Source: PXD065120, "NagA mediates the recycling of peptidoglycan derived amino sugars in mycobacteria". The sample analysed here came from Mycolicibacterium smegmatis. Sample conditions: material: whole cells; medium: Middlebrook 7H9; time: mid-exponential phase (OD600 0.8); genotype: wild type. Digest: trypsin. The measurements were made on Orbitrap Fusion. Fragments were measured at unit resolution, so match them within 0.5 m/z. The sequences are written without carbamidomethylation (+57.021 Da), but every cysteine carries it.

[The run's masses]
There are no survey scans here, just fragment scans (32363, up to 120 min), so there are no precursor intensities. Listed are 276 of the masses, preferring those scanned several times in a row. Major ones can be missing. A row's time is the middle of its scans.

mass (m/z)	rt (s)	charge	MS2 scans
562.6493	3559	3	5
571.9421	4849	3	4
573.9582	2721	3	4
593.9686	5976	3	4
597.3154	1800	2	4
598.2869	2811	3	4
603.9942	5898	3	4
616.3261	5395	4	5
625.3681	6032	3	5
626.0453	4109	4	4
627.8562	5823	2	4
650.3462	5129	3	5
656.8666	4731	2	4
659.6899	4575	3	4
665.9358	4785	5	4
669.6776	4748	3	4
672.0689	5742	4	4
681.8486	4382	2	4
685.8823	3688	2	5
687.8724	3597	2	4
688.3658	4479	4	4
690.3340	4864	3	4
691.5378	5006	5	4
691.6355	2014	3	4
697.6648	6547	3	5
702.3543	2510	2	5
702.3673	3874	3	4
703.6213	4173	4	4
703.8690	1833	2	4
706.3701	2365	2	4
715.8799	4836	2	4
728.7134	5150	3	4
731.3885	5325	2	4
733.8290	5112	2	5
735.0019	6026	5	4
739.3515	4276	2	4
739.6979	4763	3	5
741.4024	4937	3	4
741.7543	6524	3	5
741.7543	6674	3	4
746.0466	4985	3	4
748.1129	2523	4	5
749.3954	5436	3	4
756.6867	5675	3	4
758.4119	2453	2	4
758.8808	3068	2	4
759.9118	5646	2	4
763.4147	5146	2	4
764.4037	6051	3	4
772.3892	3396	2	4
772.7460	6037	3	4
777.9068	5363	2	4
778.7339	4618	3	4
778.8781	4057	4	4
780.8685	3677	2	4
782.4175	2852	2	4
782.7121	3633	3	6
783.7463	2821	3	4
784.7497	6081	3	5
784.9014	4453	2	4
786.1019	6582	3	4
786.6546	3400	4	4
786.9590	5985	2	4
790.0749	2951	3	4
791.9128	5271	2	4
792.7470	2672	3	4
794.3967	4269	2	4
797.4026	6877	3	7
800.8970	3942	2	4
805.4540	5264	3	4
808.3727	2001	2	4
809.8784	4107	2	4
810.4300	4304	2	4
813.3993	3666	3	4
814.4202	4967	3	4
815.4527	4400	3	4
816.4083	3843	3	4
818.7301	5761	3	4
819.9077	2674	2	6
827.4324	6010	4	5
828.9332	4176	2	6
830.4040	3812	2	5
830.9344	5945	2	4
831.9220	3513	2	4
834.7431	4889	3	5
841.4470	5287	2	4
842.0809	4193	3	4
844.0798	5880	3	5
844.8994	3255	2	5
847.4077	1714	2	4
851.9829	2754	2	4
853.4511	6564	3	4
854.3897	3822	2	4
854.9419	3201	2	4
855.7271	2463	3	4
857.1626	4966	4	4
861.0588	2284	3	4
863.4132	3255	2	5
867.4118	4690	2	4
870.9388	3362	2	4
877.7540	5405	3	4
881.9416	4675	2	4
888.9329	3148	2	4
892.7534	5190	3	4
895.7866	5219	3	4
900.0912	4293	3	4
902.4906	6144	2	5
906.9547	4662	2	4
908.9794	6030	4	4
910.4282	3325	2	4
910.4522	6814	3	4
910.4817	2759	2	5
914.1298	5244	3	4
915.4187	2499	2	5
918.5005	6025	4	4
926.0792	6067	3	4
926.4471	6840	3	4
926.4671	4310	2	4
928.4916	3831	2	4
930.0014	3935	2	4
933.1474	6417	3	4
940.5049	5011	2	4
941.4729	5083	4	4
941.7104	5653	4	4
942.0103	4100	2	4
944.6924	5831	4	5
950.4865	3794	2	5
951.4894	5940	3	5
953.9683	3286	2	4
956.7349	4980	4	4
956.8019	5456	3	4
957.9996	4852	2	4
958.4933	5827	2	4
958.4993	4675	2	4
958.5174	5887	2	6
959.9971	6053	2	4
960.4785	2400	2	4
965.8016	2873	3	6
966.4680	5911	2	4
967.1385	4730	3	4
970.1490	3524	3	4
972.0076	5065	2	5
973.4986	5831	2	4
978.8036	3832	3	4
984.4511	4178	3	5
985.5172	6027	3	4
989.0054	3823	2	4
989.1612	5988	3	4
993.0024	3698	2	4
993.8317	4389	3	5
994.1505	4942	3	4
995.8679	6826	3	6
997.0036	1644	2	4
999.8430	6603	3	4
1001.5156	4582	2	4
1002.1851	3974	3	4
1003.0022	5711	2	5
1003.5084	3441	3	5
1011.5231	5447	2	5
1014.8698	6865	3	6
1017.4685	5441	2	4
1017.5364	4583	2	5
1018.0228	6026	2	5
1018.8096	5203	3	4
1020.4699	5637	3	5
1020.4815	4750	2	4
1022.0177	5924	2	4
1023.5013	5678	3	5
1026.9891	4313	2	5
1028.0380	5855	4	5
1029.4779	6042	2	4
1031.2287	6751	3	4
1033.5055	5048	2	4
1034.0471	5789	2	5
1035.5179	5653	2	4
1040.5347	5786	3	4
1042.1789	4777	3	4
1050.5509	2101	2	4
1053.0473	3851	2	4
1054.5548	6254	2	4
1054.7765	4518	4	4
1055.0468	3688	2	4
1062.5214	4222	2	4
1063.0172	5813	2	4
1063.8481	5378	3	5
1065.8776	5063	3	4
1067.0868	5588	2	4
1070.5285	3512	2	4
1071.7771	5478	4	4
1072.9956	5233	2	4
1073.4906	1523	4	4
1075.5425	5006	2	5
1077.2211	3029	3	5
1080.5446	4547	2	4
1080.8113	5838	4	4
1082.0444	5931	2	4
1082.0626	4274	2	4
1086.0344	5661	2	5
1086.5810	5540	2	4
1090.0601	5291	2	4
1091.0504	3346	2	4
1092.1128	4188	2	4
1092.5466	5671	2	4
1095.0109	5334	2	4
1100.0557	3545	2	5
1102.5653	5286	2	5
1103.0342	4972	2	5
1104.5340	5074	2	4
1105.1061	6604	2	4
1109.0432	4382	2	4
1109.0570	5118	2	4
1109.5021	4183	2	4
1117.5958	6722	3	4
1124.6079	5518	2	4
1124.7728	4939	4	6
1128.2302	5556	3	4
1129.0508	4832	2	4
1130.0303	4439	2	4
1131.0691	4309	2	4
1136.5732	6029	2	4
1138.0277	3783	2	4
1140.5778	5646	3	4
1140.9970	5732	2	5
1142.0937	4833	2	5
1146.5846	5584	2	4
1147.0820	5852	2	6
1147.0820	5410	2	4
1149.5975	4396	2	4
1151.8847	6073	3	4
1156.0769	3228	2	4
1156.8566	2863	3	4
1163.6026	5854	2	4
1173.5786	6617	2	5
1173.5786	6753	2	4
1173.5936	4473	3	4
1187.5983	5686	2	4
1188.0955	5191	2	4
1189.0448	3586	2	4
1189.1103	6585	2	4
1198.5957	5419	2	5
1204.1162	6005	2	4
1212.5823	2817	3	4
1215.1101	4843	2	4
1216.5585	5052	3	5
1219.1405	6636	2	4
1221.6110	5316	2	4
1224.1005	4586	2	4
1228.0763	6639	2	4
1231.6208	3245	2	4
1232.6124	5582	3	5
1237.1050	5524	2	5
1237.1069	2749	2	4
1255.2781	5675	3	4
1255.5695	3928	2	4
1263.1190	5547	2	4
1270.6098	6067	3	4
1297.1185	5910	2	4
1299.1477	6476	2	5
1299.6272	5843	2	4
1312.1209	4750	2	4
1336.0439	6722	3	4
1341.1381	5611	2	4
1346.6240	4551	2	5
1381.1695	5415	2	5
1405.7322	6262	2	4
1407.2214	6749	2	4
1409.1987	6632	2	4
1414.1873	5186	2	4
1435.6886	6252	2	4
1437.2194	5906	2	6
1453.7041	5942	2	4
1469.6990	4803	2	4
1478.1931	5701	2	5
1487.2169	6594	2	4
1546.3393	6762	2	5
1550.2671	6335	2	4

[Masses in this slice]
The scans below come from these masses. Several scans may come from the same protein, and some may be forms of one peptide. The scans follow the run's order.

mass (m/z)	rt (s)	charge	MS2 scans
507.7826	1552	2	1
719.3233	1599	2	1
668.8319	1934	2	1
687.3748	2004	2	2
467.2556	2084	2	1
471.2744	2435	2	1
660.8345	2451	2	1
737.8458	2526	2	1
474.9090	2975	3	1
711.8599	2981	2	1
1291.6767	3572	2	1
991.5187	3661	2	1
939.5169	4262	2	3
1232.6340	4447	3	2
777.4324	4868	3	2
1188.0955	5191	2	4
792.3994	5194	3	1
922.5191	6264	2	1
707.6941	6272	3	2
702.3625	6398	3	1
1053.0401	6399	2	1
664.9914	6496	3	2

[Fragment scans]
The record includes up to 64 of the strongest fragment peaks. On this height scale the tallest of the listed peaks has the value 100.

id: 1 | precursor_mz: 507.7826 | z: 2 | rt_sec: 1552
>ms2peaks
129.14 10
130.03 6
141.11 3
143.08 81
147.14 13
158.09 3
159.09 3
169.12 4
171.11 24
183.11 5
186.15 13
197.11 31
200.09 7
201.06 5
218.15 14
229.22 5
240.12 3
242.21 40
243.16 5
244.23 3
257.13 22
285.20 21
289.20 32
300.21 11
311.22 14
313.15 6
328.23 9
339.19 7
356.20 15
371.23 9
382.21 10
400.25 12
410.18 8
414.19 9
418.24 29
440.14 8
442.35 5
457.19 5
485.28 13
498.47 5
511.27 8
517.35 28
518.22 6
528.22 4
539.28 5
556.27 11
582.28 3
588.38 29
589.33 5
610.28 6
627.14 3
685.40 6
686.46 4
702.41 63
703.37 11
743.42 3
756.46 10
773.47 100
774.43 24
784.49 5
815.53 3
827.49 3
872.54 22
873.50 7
Fragment assignments: y1 +K (147.14) | y2 +A (218.15) | y3 +A (289.20) | y4 +E (418.24) | y5 +V (517.35) | y6 +A (588.38) | y7 +N (702.41) | y8 +A (773.47) | y9 +V (872.54) | b2 +AA (143.08) | b3 +V (242.21) | b4 +A (313.15) | y1-H2O (129.14) | y2-H2O (200.09) | y4-H2O (400.25) | y7-NH3 (685.40) | y8-NH3 (756.46) | b5-NH3 (410.18) | a4 (285.20) | y5 M+1 (518.22) | y6 M+1 (589.33) | y7 M+1 (703.37) | y8 M+1 (774.43) | y9 M+1 (873.50)
Top hit: AAVANAVEAAK (almost certain)
Source protein: Pyrroline-5-carboxylate reductase (proC, I7F763)

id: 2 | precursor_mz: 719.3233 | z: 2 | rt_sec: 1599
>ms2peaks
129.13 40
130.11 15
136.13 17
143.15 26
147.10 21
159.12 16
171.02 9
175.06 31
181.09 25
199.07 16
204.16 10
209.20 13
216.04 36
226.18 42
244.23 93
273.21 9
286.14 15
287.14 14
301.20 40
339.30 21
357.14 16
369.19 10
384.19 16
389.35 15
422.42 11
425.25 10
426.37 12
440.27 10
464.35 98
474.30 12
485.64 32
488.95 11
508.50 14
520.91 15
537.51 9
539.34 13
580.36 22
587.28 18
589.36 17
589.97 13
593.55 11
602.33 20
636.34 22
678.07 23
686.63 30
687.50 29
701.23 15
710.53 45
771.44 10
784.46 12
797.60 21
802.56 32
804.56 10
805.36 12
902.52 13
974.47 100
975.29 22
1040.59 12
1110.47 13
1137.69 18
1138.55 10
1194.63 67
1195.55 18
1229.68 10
Fragment assignments: y1 +K (147.10) | y2 +P (244.23) | y3 +G (301.20) | y4 +Y (464.35) | y6 +GD (636.34) | b2 +SQ (216.04) | b6 (802.56) | b8 +GD (974.47) | b9 +Y (1137.69) | b10 +G (1194.63) | y1-H2O (129.13) | y2-H2O (226.18) | b2-NH3 (199.07) | b3-H2O (384.19) | b6-H2O (784.46) | p-H2O^2+ (710.53) | Y immonium (136.13) | W immonium (159.12) | b8 M+1 (975.29) | b9 M+1 (1138.55) | b10 M+1 (1195.55)
Top hit: SQWREDGDYGPK (almost certain)
Source protein: Hydrolase (MSMEG_6906, A0R7G7)

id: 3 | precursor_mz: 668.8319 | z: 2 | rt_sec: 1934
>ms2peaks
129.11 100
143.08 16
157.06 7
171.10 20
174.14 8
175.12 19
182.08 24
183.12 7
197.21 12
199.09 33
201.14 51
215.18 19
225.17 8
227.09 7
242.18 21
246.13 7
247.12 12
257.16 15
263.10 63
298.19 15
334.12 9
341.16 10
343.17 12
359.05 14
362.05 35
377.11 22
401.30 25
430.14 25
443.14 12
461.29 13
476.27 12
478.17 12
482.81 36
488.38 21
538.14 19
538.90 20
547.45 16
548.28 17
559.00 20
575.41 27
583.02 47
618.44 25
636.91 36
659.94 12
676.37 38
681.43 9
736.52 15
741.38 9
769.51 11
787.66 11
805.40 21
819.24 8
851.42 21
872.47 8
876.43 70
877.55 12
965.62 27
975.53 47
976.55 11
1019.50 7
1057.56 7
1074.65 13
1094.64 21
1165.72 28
Fragment assignments: y1 +R (175.12) | y3 +PE (401.30) | y4 +F (548.28) | y5 +K (676.37) | y6 +E (805.40) | y7 +A (876.43) | y8 +V (975.53) | y8^2+ (488.38) | y9 +V (1074.65) | b2 +DM(ox) (263.10) | b3 +V (362.05) | b4 +V (461.29) | y1-H2O (157.06) | y9-NH3 (1057.56) | b2-NH3 (246.13) | b4-H2O (443.14) | a3 (334.12) | p-H2O^2+ (659.94) | y7 M+1 (877.55) | y8 M+1 (976.55)
Top hit: DM(ox)VVAEKFPER (almost certain)
Source protein: Pyrroline-5-carboxylate reductase (proC, I7F763)

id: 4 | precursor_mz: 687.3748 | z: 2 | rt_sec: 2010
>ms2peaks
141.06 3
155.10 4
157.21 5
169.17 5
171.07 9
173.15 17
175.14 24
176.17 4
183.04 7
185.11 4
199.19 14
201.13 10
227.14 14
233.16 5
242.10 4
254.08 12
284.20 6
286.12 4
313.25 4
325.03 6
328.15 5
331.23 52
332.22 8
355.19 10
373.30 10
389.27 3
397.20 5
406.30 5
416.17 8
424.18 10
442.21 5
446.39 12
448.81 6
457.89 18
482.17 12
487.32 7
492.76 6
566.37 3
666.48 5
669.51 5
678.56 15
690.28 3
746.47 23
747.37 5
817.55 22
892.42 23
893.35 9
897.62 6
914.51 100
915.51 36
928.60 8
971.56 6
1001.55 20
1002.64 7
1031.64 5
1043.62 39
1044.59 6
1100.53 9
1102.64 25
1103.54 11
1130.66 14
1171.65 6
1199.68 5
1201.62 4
Fragment assignments: y1 +R (175.14) | y4 +AGL (416.17) | y5 +A (487.32) | y8 +GTT (746.47) | y9 +A (817.55) | y10 +P (914.51) | y10^2+ (457.89) | y11 +S (1001.55) | y12 +T (1102.64) | y13 +V (1201.62) | b2 +AT (173.15) | b4 +VT (373.30) | b14 (1199.68) | y1-H2O (157.21) | y3-NH3 (328.15) | y10-NH3 (897.62) | y10-H2O^2+ (448.81) | b2-H2O (155.10) | b3-H2O (254.08) | b4-H2O (355.19) | b5-H2O (442.21) | a14 (1171.65) | p-H2O^2+ (678.56) | y8 M+1 (747.37) | y10 M+1 (915.51) | y11 M+1 (1002.64) | y12 M+1 (1103.54)
Top hit: ATVTSPAGTTAAGLR (almost certain)
Source protein: Pyrroline-5-carboxylate reductase (proC, I7F763)

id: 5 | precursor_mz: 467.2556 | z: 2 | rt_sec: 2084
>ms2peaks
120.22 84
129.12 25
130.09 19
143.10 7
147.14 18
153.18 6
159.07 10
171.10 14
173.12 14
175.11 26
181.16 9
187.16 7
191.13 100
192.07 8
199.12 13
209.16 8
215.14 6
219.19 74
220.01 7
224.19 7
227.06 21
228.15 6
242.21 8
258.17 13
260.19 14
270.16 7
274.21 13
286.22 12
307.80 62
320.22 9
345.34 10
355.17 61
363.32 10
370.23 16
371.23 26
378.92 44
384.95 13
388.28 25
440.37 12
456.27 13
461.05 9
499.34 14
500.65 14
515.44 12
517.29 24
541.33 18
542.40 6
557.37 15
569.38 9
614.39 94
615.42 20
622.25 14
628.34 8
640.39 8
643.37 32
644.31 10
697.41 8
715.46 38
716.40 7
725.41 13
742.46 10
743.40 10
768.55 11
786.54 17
Fragment assignments: y1 +K (147.14) | y2 +L (260.19) | y3 +Q (388.28) | y4 +E (517.29) | y5 +P (614.39) | y5^2+ (307.80) | y6 +T (715.46) | y7 +A (786.54) | b2 +FA (219.19) | b3 +T (320.22) | y1-H2O (129.12) | y2-H2O (242.21) | y3-H2O (370.23) | y3-NH3 (371.23) | y4-H2O (499.34) | y6-H2O (697.41) | a2 (191.13) | y5 M+1 (615.42) | y6 M+1 (716.40)
Top hit: FATPEQLK (almost certain)
Source protein: Pyrroline-5-carboxylate reductase (proC, I7F763)

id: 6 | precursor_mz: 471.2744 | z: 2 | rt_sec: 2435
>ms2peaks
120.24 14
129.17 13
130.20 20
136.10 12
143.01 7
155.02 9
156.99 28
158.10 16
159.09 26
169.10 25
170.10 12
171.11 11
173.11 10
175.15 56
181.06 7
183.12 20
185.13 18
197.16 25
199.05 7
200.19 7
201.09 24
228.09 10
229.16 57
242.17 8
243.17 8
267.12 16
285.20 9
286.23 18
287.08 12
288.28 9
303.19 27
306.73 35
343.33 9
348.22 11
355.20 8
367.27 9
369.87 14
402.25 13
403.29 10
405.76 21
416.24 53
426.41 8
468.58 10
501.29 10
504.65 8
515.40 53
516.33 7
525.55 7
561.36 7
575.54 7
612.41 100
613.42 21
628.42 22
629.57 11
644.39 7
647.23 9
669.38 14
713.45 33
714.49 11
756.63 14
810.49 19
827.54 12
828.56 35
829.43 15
Fragment assignments: y1 +R (175.15) | y3 +GA (303.19) | y4 +L (416.24) | y5 +V (515.40) | y6 +P (612.41) | y6^2+ (306.73) | y7 +T (713.45) | y8 +D (828.56) | b2 +ID (229.16) | y3-H2O (285.20) | y8-H2O (810.49) | a2 (201.09) | y5 M+1 (516.33) | y6 M+1 (613.42) | y7 M+1 (714.49) | y8 M+1 (829.43)
Top hit: IDTPVLGAR (almost certain)
Source protein: Lipid transfer protein or keto acyl-CoA thiolase Ltp4 (MSMEI_5762, I7GF46)

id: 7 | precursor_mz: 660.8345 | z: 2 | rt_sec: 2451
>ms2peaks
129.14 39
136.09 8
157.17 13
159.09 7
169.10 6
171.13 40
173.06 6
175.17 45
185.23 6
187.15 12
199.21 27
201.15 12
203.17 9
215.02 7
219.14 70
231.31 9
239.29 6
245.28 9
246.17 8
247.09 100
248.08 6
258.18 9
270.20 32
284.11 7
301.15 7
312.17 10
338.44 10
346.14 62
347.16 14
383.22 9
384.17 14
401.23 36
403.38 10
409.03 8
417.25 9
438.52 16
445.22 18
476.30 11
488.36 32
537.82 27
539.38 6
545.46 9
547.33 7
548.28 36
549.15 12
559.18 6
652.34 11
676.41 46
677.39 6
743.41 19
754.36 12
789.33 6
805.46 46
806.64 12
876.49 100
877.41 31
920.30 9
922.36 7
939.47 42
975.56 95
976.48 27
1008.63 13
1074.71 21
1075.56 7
Relative to scan 3, this peptide measures about 15.99 Da lighter. The peaks in common include that scan's y3, y4, y5, y6, y7, y8, y8^2+ and y9. Moved by the same mass: scan 3's b2 to 247.09, b3 to 346.14, b4 to 445.22.
Fragment assignments: y1 +R (175.17) | y3 +PE (401.23) | y4 +F (548.28) | y5 +K (676.41) | y6 +E (805.46) | y6^2+ (403.38) | y7 +A (876.49) | y8 +V (975.56) | y8^2+ (488.36) | y9 +V (1074.71) | y9^2+ (537.82) | b2 +DM (247.09) | b3 +V (346.14) | b4 +V (445.22) | y1-H2O (157.17) | y3-H2O (383.22) | y3-NH3 (384.17) | a2 (219.14) | a4 (417.25) | y4 M+1 (549.15) | y5 M+1 (677.39) | y6 M+1 (806.64) | y7 M+1 (877.41) | y8 M+1 (976.48) | y9 M+1 (1075.56)
Top hit: DMVVAEKFPER (almost certain)
Source protein: Pyrroline-5-carboxylate reductase (proC, I7F763)

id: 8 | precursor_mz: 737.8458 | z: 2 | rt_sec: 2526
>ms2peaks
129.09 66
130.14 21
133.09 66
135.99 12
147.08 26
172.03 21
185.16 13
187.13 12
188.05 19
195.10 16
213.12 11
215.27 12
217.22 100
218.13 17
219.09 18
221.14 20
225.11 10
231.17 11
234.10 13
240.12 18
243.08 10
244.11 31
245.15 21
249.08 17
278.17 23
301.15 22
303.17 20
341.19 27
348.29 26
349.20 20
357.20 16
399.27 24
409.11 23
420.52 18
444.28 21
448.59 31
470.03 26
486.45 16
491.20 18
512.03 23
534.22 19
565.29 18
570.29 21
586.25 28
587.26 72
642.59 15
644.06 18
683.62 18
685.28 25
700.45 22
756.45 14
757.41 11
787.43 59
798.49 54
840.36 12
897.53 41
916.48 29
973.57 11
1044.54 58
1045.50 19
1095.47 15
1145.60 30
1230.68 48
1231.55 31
Fragment assignments: y5 (587.26) | y6 +L (700.45) | y7 +S (787.43) | y8 +E (916.48) | y10 +GA (1044.54) | y12 +GE (1230.68) | b2 +MI (245.15) | y5-NH3 (570.29) | a2 (217.22) | y10 M+1 (1045.50) | y12 M+1 (1231.55)
Top hit: MIGEGAESLPADER (highly likely)
Source protein: 4-diphosphocytidyl-2-C-methyl-D-erythritol kinase (ispE, A0R3D7)

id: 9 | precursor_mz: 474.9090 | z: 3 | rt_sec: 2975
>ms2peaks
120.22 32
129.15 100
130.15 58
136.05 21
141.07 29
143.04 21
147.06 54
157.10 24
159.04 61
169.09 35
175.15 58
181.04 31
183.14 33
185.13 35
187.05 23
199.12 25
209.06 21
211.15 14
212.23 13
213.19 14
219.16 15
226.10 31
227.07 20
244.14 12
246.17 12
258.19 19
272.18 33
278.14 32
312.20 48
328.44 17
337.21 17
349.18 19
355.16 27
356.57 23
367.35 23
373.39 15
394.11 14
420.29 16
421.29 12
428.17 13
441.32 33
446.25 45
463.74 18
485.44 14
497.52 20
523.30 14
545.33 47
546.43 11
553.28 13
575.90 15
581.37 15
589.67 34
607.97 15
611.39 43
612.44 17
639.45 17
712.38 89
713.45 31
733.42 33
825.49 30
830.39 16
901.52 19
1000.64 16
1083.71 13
Fragment assignments: y1 +R (175.15) | y2 +H (312.20) | y3 +E (441.32) | y5 +GI (611.39) | y6 +T (712.38) | y7 +I (825.49) | b2 +EN (244.14) | b2-H2O (226.10) | b4-H2O or y10^3+ (394.11) | W immonium (159.04) | y5 M+1 (612.44) | y6 M+1 (713.45)
Top hit: ENPAWITGIEHR (almost certain)
Source protein: Lipid transfer protein or keto acyl-CoA thiolase Ltp4 (MSMEI_5762, I7GF46)

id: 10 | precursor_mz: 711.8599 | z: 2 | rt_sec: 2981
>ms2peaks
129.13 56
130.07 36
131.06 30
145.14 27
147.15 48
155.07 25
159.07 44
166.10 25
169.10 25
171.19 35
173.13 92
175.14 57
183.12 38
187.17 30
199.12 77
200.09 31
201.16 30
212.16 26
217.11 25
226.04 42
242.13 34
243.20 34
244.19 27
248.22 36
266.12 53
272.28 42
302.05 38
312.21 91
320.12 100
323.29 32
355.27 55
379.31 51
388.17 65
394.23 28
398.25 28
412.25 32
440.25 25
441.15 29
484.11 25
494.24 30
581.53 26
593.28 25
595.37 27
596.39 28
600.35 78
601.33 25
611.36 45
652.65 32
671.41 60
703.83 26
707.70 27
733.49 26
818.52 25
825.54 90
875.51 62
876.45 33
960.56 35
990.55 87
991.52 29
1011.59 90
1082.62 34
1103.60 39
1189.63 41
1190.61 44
The same neutral mass as scan 9, in a different charge state and at about the same time. Recurring here: that scan's y1, y2, y3, y5 and y7.
Fragment assignments: y1 +R (175.14) | y2 +H (312.21) | y3 +E (441.15) | y5 +GI (611.36) | y7 +IT (825.54) | y8 +W (1011.59) | y9 +A (1082.62) | b4 (412.25) | y5-H2O (593.28) | y10-H2O^2+ (581.53) | b4-H2O (394.23) | p-NH3^2+ (703.83) | W immonium (159.07)
Top hit: ENPAWITGIEHR (almost certain)
Source protein: Lipid transfer protein or keto acyl-CoA thiolase Ltp4 (MSMEI_5762, I7GF46)

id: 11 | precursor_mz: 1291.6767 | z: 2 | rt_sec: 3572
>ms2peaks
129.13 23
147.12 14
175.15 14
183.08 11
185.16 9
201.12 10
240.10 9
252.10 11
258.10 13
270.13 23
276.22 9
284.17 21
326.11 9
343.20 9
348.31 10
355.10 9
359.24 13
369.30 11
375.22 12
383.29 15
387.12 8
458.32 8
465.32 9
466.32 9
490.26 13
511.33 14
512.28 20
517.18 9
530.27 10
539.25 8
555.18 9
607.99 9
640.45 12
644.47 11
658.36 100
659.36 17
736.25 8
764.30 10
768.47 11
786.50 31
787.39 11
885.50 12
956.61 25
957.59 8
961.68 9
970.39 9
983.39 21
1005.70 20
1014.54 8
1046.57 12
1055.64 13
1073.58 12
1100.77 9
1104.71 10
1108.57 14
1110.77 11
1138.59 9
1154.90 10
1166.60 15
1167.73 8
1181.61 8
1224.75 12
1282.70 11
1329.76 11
Fragment assignments: y1 +K (147.12) | y2 +E (276.22) | y3 +V (375.22) | y4 +D (490.26) | y6 +PA (658.36) | y7 +K (786.50) | y8 +V (885.50) | y9 +A (956.61) | y10 +V (1055.64) | y19^2+ (1005.70) | b2 +VT (201.12) | b4 +SV (387.12) | b5 +A (458.32) | b7 +DA (644.47) | b12 (1166.60) | b13 +Y (1329.76) | y1-H2O (129.13) | b2-H2O (183.08) | b3-H2O (270.13) | b4-H2O (369.30) | a4 (359.24) | a12 (1138.59) | y7-H2O or y14-H2O^2+ (768.47) | p-H2O^2+ (1282.70) | y6 M+1 (659.36) | y7 M+1 (787.39) | y9 M+1 (957.59) | b12 M+1 (1167.73)
Top hit: VTSVADAAENAHYVVVAVKPADVEK (almost certain)
Source protein: Pyrroline-5-carboxylate reductase (proC, I7F763)

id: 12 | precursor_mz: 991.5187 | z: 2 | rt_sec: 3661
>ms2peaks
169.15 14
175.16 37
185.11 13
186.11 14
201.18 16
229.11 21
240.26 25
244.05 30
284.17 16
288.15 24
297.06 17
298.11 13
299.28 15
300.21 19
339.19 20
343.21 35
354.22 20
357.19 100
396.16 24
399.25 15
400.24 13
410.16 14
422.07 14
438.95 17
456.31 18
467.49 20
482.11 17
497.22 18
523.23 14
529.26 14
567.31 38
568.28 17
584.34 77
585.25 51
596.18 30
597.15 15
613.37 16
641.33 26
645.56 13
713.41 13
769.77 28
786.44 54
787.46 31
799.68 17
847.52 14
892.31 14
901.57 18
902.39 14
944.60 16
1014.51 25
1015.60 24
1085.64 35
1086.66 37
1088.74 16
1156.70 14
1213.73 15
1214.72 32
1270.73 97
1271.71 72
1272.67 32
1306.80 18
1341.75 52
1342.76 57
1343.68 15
Fragment assignments: y1 +R (175.16) | y2 +L (288.15) | y5 +PAQ (584.34) | y7 +TT (786.44) | y8 +D (901.57) | y9 +L (1014.51) | y10 +A (1085.64) | y11 +A (1156.70) | y12 +G (1213.73) | y13 +G (1270.73) | y14 +A (1341.75) | b2 +LD (229.11) | b3 +Q (357.19) | b4 +V (456.31) | b6 +NA (641.33) | y3-NH3 (399.25) | y5-NH3 (567.31) | b3-H2O (339.19) | a2 (201.18) | a6 (613.37) | y5-NH3 M+1 (568.28) | y7 M+1 (787.46) | y13 M+1 (1271.71)
Top hit: LDQVNAAGGAALDTTPAQLR (almost certain)
Source protein: Pyrroline-5-carboxylate reductase (proC, I7F763)

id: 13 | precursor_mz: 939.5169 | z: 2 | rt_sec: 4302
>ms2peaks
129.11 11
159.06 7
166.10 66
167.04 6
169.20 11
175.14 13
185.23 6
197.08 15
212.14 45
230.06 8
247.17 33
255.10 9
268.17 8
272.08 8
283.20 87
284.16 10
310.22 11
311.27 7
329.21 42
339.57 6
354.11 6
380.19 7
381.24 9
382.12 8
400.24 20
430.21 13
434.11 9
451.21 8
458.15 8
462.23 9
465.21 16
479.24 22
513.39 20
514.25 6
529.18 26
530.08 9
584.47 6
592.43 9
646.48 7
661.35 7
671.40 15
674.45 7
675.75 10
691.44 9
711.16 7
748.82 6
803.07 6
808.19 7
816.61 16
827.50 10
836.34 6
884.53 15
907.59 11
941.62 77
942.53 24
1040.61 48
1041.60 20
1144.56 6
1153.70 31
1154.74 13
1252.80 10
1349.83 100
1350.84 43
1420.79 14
Fragment assignments: y1 +R (175.14) | y3 +PG (329.21) | y4 +A (400.24) | y5 +L (513.39) | y6 +A (584.47) | y7 +S (671.40) | y9 +GV (827.50) | y10 +G (884.53) | y11 +G (941.62) | y12 +V (1040.61) | y13 +I (1153.70) | y14 +V (1252.80) | y15 +P (1349.83) | y15^2+ (675.75) | y16 +A (1420.79) | y16^2+ (711.16) | y18^2+ +PN (816.61) | b2 +VM(ox) (247.17) | b4 +PN (458.15) | b5 +A (529.18) | y11-H2O^2+ (462.23) | b2-NH3 (230.06) | a4 (430.21) | y5 M+1 (514.25) | b5 M+1 (530.08) | y11 M+1 (942.53) | y12 M+1 (1041.60) | y13 M+1 (1154.74) | y15 M+1 (1350.84)
Top hit: VM(ox)PNAPVIVGGGVSALAPGR (almost certain)
Source protein: Pyrroline-5-carboxylate reductase (proC, I7F763)

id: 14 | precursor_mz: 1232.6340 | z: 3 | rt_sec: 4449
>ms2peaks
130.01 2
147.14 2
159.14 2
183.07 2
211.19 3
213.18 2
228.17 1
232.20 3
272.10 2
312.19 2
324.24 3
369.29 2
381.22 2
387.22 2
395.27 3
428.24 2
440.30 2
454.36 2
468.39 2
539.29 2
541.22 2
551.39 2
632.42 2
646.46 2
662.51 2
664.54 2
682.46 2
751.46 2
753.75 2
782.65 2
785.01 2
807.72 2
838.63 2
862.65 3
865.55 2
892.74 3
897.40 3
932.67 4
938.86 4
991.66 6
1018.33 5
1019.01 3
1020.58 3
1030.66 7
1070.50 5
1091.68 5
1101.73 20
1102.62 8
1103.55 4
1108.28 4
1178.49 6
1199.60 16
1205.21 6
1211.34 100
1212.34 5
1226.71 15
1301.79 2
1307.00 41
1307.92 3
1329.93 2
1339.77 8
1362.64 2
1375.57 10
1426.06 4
Fragment assignments: y6^2+ (324.24) | y9 +GTG (862.65) | y11 +PA (1030.66) | y12 +A (1101.73) | y12^2+ (551.39) | b5-H2O (468.39) | p-H2O^3+ (1226.71) | y12 M+1 (1102.62)
Top hit: ATVDVAGHTVIEKDANSSLVSNWTVAPAGTGSSVNLK (highly likely)
Source protein: KanY protein (MSMEI_6117, I7FUI2)

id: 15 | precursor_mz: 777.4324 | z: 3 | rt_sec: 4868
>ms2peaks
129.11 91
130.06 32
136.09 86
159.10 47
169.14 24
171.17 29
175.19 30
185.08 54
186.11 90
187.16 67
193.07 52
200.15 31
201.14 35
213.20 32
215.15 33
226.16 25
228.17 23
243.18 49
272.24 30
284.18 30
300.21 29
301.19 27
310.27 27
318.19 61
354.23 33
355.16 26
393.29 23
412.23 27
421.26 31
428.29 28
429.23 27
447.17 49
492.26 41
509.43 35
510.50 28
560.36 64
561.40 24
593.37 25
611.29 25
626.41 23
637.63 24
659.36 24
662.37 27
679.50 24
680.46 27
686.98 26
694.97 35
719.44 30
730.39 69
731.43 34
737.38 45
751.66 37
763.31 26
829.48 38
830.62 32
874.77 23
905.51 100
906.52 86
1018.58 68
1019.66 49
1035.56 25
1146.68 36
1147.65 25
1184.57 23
Fragment assignments: y3 +GKN (318.19) | y4 +E (447.17) | y5 +L (560.36) | y6 +V (659.36) | y7 +A (730.39) | y8 +V (829.48) | y11 +QNL (1184.57) | b2 +VL (213.20) | b3 +A (284.18) | b4 +H (421.26) | b5 +A (492.26) | b6 +T (593.37) | b7 +S (680.46) | b8 +G (737.38) | b10 +PA (905.51) | b11 +L (1018.58) | b12 +Q (1146.68) | b14^2+ +QN (694.97) | b15^2+ +L (751.66) | b21^2+ (1035.56) | y2-H2O (243.18) | y3-H2O (300.21) | b7-H2O (662.37) | b8-H2O (719.44) | a2 (185.08) | a4 (393.29) | y5 M+1 (561.40) | y7 M+1 (731.43) | b11 M+1 (1019.66) | b12 M+1 (1147.65)
Top hit: VLAHATSGPALQQNLVAVLEGKN (almost certain)
Source protein: Lipid transfer protein or keto acyl-CoA thiolase Ltp4 (MSMEI_5762, I7GF46)

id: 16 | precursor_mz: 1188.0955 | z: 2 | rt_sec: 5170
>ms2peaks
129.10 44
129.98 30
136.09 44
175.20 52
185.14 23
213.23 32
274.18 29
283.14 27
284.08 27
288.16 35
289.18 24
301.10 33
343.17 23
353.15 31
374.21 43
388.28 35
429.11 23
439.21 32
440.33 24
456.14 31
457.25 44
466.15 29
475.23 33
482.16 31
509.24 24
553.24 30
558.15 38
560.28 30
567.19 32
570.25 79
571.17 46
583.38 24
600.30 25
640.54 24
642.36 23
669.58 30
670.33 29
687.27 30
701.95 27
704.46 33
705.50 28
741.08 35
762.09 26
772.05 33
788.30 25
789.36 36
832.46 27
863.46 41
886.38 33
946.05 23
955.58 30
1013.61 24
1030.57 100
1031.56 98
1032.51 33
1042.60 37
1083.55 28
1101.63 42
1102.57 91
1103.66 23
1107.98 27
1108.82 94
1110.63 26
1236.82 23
Fragment assignments: y3 +NLK (374.21) | y5 +SV (560.28) | y7 +GS (704.46) | y11 (1030.57) | y12 +A (1101.63) | b3 +DAN (301.10) | b4 +S (388.28) | b5 +S (475.23) | b7 +LV (687.27) | y1-H2O (129.10) | y11-NH3 (1013.61) | y12-H2O (1083.55) | y14-H2O^2+ (642.36) | b3-H2O (283.14) | b5-H2O (457.25) | b6-H2O (570.25) | b7-NH3 (670.33)
Top hit: DANSSLVSNWTVAPAGTGSSVNLK (highly likely)
Source protein: KanY protein (MSMEI_6117, I7FUI2)

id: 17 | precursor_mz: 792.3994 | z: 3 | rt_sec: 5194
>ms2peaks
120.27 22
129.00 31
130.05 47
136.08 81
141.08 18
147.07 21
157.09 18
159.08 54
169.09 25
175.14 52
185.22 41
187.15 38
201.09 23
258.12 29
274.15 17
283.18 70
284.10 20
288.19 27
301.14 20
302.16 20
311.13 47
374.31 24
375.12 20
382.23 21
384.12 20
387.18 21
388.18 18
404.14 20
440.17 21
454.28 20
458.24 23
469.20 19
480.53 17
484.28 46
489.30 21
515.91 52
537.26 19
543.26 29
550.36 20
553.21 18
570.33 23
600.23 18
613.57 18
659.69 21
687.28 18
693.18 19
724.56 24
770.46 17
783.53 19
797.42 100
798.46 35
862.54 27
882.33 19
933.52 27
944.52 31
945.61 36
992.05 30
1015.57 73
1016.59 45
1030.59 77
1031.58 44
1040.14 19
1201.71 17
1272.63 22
Same neutral mass as scan 16, in a different charge state and at about the same time. Recurring here: scan 16's b3, b7, y3 and y11.
Fragment assignments: y1 +K (147.07) | y3 +NL (374.31) | y9 (862.54) | y10 +A (933.52) | y11 +P (1030.59) | y11^2+ (515.91) | b2 +DA (187.15) | b3 +N (301.14) | b7 (687.28) | y1-H2O (129.00) | b2-H2O (169.09) | b3-H2O (283.18) | b5-NH3 (458.24) | b6-H2O (570.33) | W immonium (159.08) | y11 M+1 (1031.58)
Top hit: DANSSLVSNWTVAPAGTGSSVNLK (highly likely)
Source protein: KanY protein (MSMEI_6117, I7FUI2)

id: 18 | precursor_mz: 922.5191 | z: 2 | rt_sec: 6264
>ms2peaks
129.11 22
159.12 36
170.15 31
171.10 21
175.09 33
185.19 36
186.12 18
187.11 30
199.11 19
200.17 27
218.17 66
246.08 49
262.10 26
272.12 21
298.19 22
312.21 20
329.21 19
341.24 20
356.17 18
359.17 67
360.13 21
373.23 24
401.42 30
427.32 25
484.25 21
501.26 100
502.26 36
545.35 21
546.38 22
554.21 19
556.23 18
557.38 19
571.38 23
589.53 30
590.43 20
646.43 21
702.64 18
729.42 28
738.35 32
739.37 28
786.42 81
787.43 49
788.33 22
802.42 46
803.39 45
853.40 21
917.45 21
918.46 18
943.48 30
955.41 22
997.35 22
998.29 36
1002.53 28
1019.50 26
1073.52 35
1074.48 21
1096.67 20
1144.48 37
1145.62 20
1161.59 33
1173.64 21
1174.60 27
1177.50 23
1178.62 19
Fragment assignments: y1 +R (175.09) | y3 +LL (401.42) | y5 +SG (545.35) | b2 +IA (185.19) | b3 +I (298.19) | b11 (1002.53) | b12 +A (1073.52) | b12 M+1 (1074.48)
Top hit: IAIIGGGSM(ox)GEALLSGLLR (highly likely)
Source protein: Pyrroline-5-carboxylate reductase (proC, I7F763)

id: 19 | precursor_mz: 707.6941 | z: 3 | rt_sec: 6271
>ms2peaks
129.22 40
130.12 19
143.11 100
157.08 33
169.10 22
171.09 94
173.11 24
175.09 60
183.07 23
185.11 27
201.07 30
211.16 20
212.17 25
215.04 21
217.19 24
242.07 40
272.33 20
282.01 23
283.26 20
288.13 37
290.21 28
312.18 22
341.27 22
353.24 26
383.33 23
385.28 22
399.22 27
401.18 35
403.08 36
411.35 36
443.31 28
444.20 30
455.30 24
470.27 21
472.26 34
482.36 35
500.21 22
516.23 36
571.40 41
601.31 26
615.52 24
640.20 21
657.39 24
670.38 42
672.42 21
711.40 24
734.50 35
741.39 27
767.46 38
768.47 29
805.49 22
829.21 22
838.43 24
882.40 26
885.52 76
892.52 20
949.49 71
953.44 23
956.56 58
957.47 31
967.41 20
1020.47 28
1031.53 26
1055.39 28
Fragment assignments: y1 +R (175.09) | y2 +D (290.21) | y3 +L (403.08) | y4 +L (516.23) | y6 +AM(ox) (734.50) | y7 +A (805.49) | y8 +S (892.52) | y9 +G (949.49) | y10 +A (1020.47) | b2 +AV (171.09) | b3 +A (242.07) | b6 +TDL (571.40) | b7 +V (670.38) | b8 +A (741.39) | b13^2+ (615.52) | y1-H2O (157.08) | y3-H2O (385.28) | a2 (143.11)
Top hit: AVATDLVAQTMAGSAAM(ox)LLDR (almost certain)
Source protein: Pyrroline-5-carboxylate reductase (proC, I7F763)

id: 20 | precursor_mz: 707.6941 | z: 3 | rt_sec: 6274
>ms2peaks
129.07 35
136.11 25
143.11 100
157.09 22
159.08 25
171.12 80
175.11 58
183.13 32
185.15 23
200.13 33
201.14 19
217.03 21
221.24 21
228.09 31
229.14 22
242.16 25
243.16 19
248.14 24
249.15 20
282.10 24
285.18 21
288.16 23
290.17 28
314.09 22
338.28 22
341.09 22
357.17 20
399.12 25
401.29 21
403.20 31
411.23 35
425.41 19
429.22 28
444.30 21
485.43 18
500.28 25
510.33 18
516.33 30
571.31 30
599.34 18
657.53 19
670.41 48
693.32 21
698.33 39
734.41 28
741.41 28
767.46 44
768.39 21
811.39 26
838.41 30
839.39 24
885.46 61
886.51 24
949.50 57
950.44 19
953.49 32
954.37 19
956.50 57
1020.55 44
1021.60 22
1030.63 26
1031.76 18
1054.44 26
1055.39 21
Same precursor as scan 19 and at about the same time. Shared peaks include that scan's b8, y1, y2, y3, y4, y6, y9 and y10.
Fragment assignments: y1 +R (175.11) | y2 +D (290.17) | y3 +L (403.20) | y4 +L (516.33) | y6 +AM(ox) (734.41) | y9 +GSA (949.50) | y10 +A (1020.55) | b2 +AV (171.12) | b3 +A (242.16) | b6 +TDL (571.31) | b7 +V (670.41) | b8 +A (741.41) | y1-H2O (157.09) | a2 (143.11) | y9 M+1 (950.44) | y10 M+1 (1021.60)
Top hit: AVATDLVAQTMAGSAAM(ox)LLDR (almost certain)
Source protein: Pyrroline-5-carboxylate reductase (proC, I7F763)

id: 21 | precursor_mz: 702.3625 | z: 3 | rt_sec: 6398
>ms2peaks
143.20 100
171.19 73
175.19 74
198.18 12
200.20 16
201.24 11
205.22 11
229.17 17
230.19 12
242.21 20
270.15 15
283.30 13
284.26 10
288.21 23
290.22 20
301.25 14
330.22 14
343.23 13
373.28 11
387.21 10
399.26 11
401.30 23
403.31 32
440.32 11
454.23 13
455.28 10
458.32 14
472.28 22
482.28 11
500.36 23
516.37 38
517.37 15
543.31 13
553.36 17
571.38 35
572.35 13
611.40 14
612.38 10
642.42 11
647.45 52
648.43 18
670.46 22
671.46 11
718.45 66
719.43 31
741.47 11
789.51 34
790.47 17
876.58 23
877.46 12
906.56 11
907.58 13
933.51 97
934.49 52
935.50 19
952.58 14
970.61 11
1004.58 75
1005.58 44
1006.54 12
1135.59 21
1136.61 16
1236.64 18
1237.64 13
Against scan 19, the neutral mass is about 15.99 Da lighter. The peaks in common include that scan's b3, b6, b7, b8, y1, y2, y3 and y4. Moved by the same mass: scan 19's y6 to 718.45, y7 to 789.51, y8 to 876.58, y9 to 933.51, y10 to 1004.58.
Fragment assignments: y1 +R (175.19) | y2 +D (290.22) | y3 +L (403.31) | y4 +L (516.37) | y5 +M (647.45) | y6 +A (718.45) | y7 +A (789.51) | y8 +S (876.58) | y9 +G (933.51) | y10 +A (1004.58) | y11 +M (1135.59) | y12 +T (1236.64) | b2 +AV (171.19) | b3 +A (242.21) | b4 +T (343.23) | b5 +D (458.32) | b6 +L (571.38) | b7 +V (670.46) | b8 +A (741.47) | b10 +QT (970.61) | b5-H2O (440.32) | b6-H2O (553.36) | b10-H2O (952.58) | a2 (143.20) | a7 (642.42) | y4 M+1 (517.37) | b6 M+1 (572.35) | y5 M+1 (648.43) | b7 M+1 (671.46) | y6 M+1 (719.43) | y7 M+1 (790.47) | y8 M+1 (877.46) | y9 M+1 (934.49) | y10 M+1 (1005.58) | y11 M+1 (1136.61) | y12 M+1 (1237.64)
Top hit: AVATDLVAQTMAGSAAMLLDR (almost certain)
Source protein: Pyrroline-5-carboxylate reductase (proC, I7F763)

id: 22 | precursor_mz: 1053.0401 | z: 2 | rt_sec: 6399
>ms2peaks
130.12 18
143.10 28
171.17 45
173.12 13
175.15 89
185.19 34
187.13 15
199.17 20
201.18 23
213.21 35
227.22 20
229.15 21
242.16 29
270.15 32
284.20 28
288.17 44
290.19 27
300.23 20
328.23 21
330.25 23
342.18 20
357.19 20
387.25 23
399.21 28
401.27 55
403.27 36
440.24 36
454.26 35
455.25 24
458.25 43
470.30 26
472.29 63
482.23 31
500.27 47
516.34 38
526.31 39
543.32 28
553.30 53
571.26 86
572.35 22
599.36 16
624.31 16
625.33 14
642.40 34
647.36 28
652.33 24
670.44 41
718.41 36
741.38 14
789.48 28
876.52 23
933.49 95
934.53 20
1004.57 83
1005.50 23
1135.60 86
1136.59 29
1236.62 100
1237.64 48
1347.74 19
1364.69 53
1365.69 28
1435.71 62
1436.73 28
The same neutral mass as scan 21, in a different charge state and at about the same time. Shared peaks include that scan's y5, y6, y7, y8, y9, y10, y11 and y12.
Fragment assignments: y1 +R (175.15) | y2 +D (290.19) | y3 +L (403.27) | y4 +L (516.34) | y5 +M (647.36) | y6 +A (718.41) | y7 +A (789.48) | y8 +S (876.52) | y9 +G (933.49) | y10 +A (1004.57) | y11 +M (1135.60) | y12 +T (1236.62) | y13 +Q (1364.69) | y14 +A (1435.71) | b2 +AV (171.17) | b3 +A (242.16) | b5 +TD (458.25) | b6 +L (571.26) | b7 +V (670.44) | b8 +A (741.38) | y13-NH3 (1347.74) | b5-H2O (440.24) | b6-H2O (553.30) | b7-H2O (652.33) | a2 (143.10) | a6 (543.32) | a7 (642.40) | b6 M+1 (572.35) | y9 M+1 (934.53) | y10 M+1 (1005.50) | y11 M+1 (1136.59) | y12 M+1 (1237.64) | y13 M+1 (1365.69) | y14 M+1 (1436.73)
Top hit: AVATDLVAQTMAGSAAMLLDR (almost certain)
Source protein: Pyrroline-5-carboxylate reductase (proC, I7F763)

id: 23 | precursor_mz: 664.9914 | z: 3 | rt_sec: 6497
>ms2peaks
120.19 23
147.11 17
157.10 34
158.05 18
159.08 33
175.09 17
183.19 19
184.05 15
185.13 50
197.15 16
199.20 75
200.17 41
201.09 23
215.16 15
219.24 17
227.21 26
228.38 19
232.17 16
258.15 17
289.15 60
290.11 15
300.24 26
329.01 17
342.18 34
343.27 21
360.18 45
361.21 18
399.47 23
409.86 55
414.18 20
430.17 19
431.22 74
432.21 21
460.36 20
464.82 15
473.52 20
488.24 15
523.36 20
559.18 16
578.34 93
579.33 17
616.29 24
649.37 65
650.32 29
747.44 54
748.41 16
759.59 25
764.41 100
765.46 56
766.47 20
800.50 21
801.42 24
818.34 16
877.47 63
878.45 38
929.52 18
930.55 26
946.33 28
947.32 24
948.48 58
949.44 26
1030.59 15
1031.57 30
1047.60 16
Fragment assignments: y1 +R (175.09) | y2 +G (232.17) | y3 +G (289.15) | y4 +A (360.18) | y5 +A (431.22) | y6 +F (578.34) | y7 +A (649.37) | y8 +D (764.41) | y9 +L (877.47) | y10 +A (948.48) | y11 +V (1047.60) | b4 (488.24) | b5 +Q (616.29) | b7 +MA (818.34) | b8 +Q (946.33) | b9^2+ +V (523.36) | y1-H2O (157.10) | y2-NH3 (215.16) | y4-H2O (342.18) | y5-NH3 (414.18) | F immonium (120.19) | W immonium (159.08) | y5 M+1 (432.21) | y6 M+1 (579.33) | y7 M+1 (650.32) | y8 M+1 (765.46) | y9 M+1 (878.45) | y10 M+1 (949.44)
Top hit: WTAEQMAQVALDAFAAGGR (almost certain)
Source protein: Lipid transfer protein or keto acyl-CoA thiolase Ltp4 (MSMEI_5762, I7GF46)

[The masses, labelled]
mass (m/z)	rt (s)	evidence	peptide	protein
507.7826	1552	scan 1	AAVANAVEAAK	proC
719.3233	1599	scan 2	SQWREDGDYGPK	Hydrolase (A0R7G7)
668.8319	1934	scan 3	DM(ox)VVAEKFPER	proC
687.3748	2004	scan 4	ATVTSPAGTTAAGLR	proC
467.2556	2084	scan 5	FATPEQLK	proC
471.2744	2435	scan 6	IDTPVLGAR	Lipid transfer protein or keto acyl-CoA thiolase Ltp4 (I7GF46)
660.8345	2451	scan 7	DMVVAEKFPER	proC
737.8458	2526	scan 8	MIGEGAESLPADER	ispE
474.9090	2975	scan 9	ENPAWITGIEHR	Lipid transfer protein or keto acyl-CoA thiolase Ltp4 (I7GF46)
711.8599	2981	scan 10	ENPAWITGIEHR	Lipid transfer protein or keto acyl-CoA thiolase Ltp4 (I7GF46)
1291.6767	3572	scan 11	VTSVADAAENAHYVVVAVKPADVEK	proC
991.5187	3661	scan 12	LDQVNAAGGAALDTTPAQLR	proC
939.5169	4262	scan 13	VM(ox)PNAPVIVGGGVSALAPGR	proC
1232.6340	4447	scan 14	ATVDVAGHTVIEKDANSSLVSNWTVAPAGTGSSVNLK	KanY protein (I7FUI2)
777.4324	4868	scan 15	VLAHATSGPALQQNLVAVLEGKN	Lipid transfer protein or keto acyl-CoA thiolase Ltp4 (I7GF46)
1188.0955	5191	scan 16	DANSSLVSNWTVAPAGTGSSVNLK	KanY protein (I7FUI2)
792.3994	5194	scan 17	DANSSLVSNWTVAPAGTGSSVNLK	KanY protein (I7FUI2)
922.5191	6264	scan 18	IAIIGGGSM(ox)GEALLSGLLR	proC
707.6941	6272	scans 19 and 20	AVATDLVAQTMAGSAAM(ox)LLDR	proC
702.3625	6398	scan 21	AVATDLVAQTMAGSAAMLLDR	proC
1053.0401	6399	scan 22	AVATDLVAQTMAGSAAMLLDR	proC
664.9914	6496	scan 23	WTAEQMAQVALDAFAAGGR	Lipid transfer protein or keto acyl-CoA thiolase Ltp4 (I7GF46)

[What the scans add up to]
- Scans 1, 3, 4, 5, 7, 11, 12, 13, 18, 19, 20, 21 and 22: 9 peptides of Pyrroline-5-carboxylate reductase (proC, I7F763). These scans cover residues 4-22, 29-39, 51-75, 121-148, 201-256 and 265-275 of its 286 residues.
- Scans 6, 9, 10, 15 and 23: 4 peptides of Lipid transfer protein or keto acyl-CoA thiolase Ltp4 (MSMEI_5762, I7GF46). These scans cover residues 160-178, 229-249 and 335-357 of its 357 residues.
- Scans 14, 16 and 17: 2 peptides of KanY protein (MSMEI_6117, I7FUI2). These scans cover residues 70-106 of its 145 residues.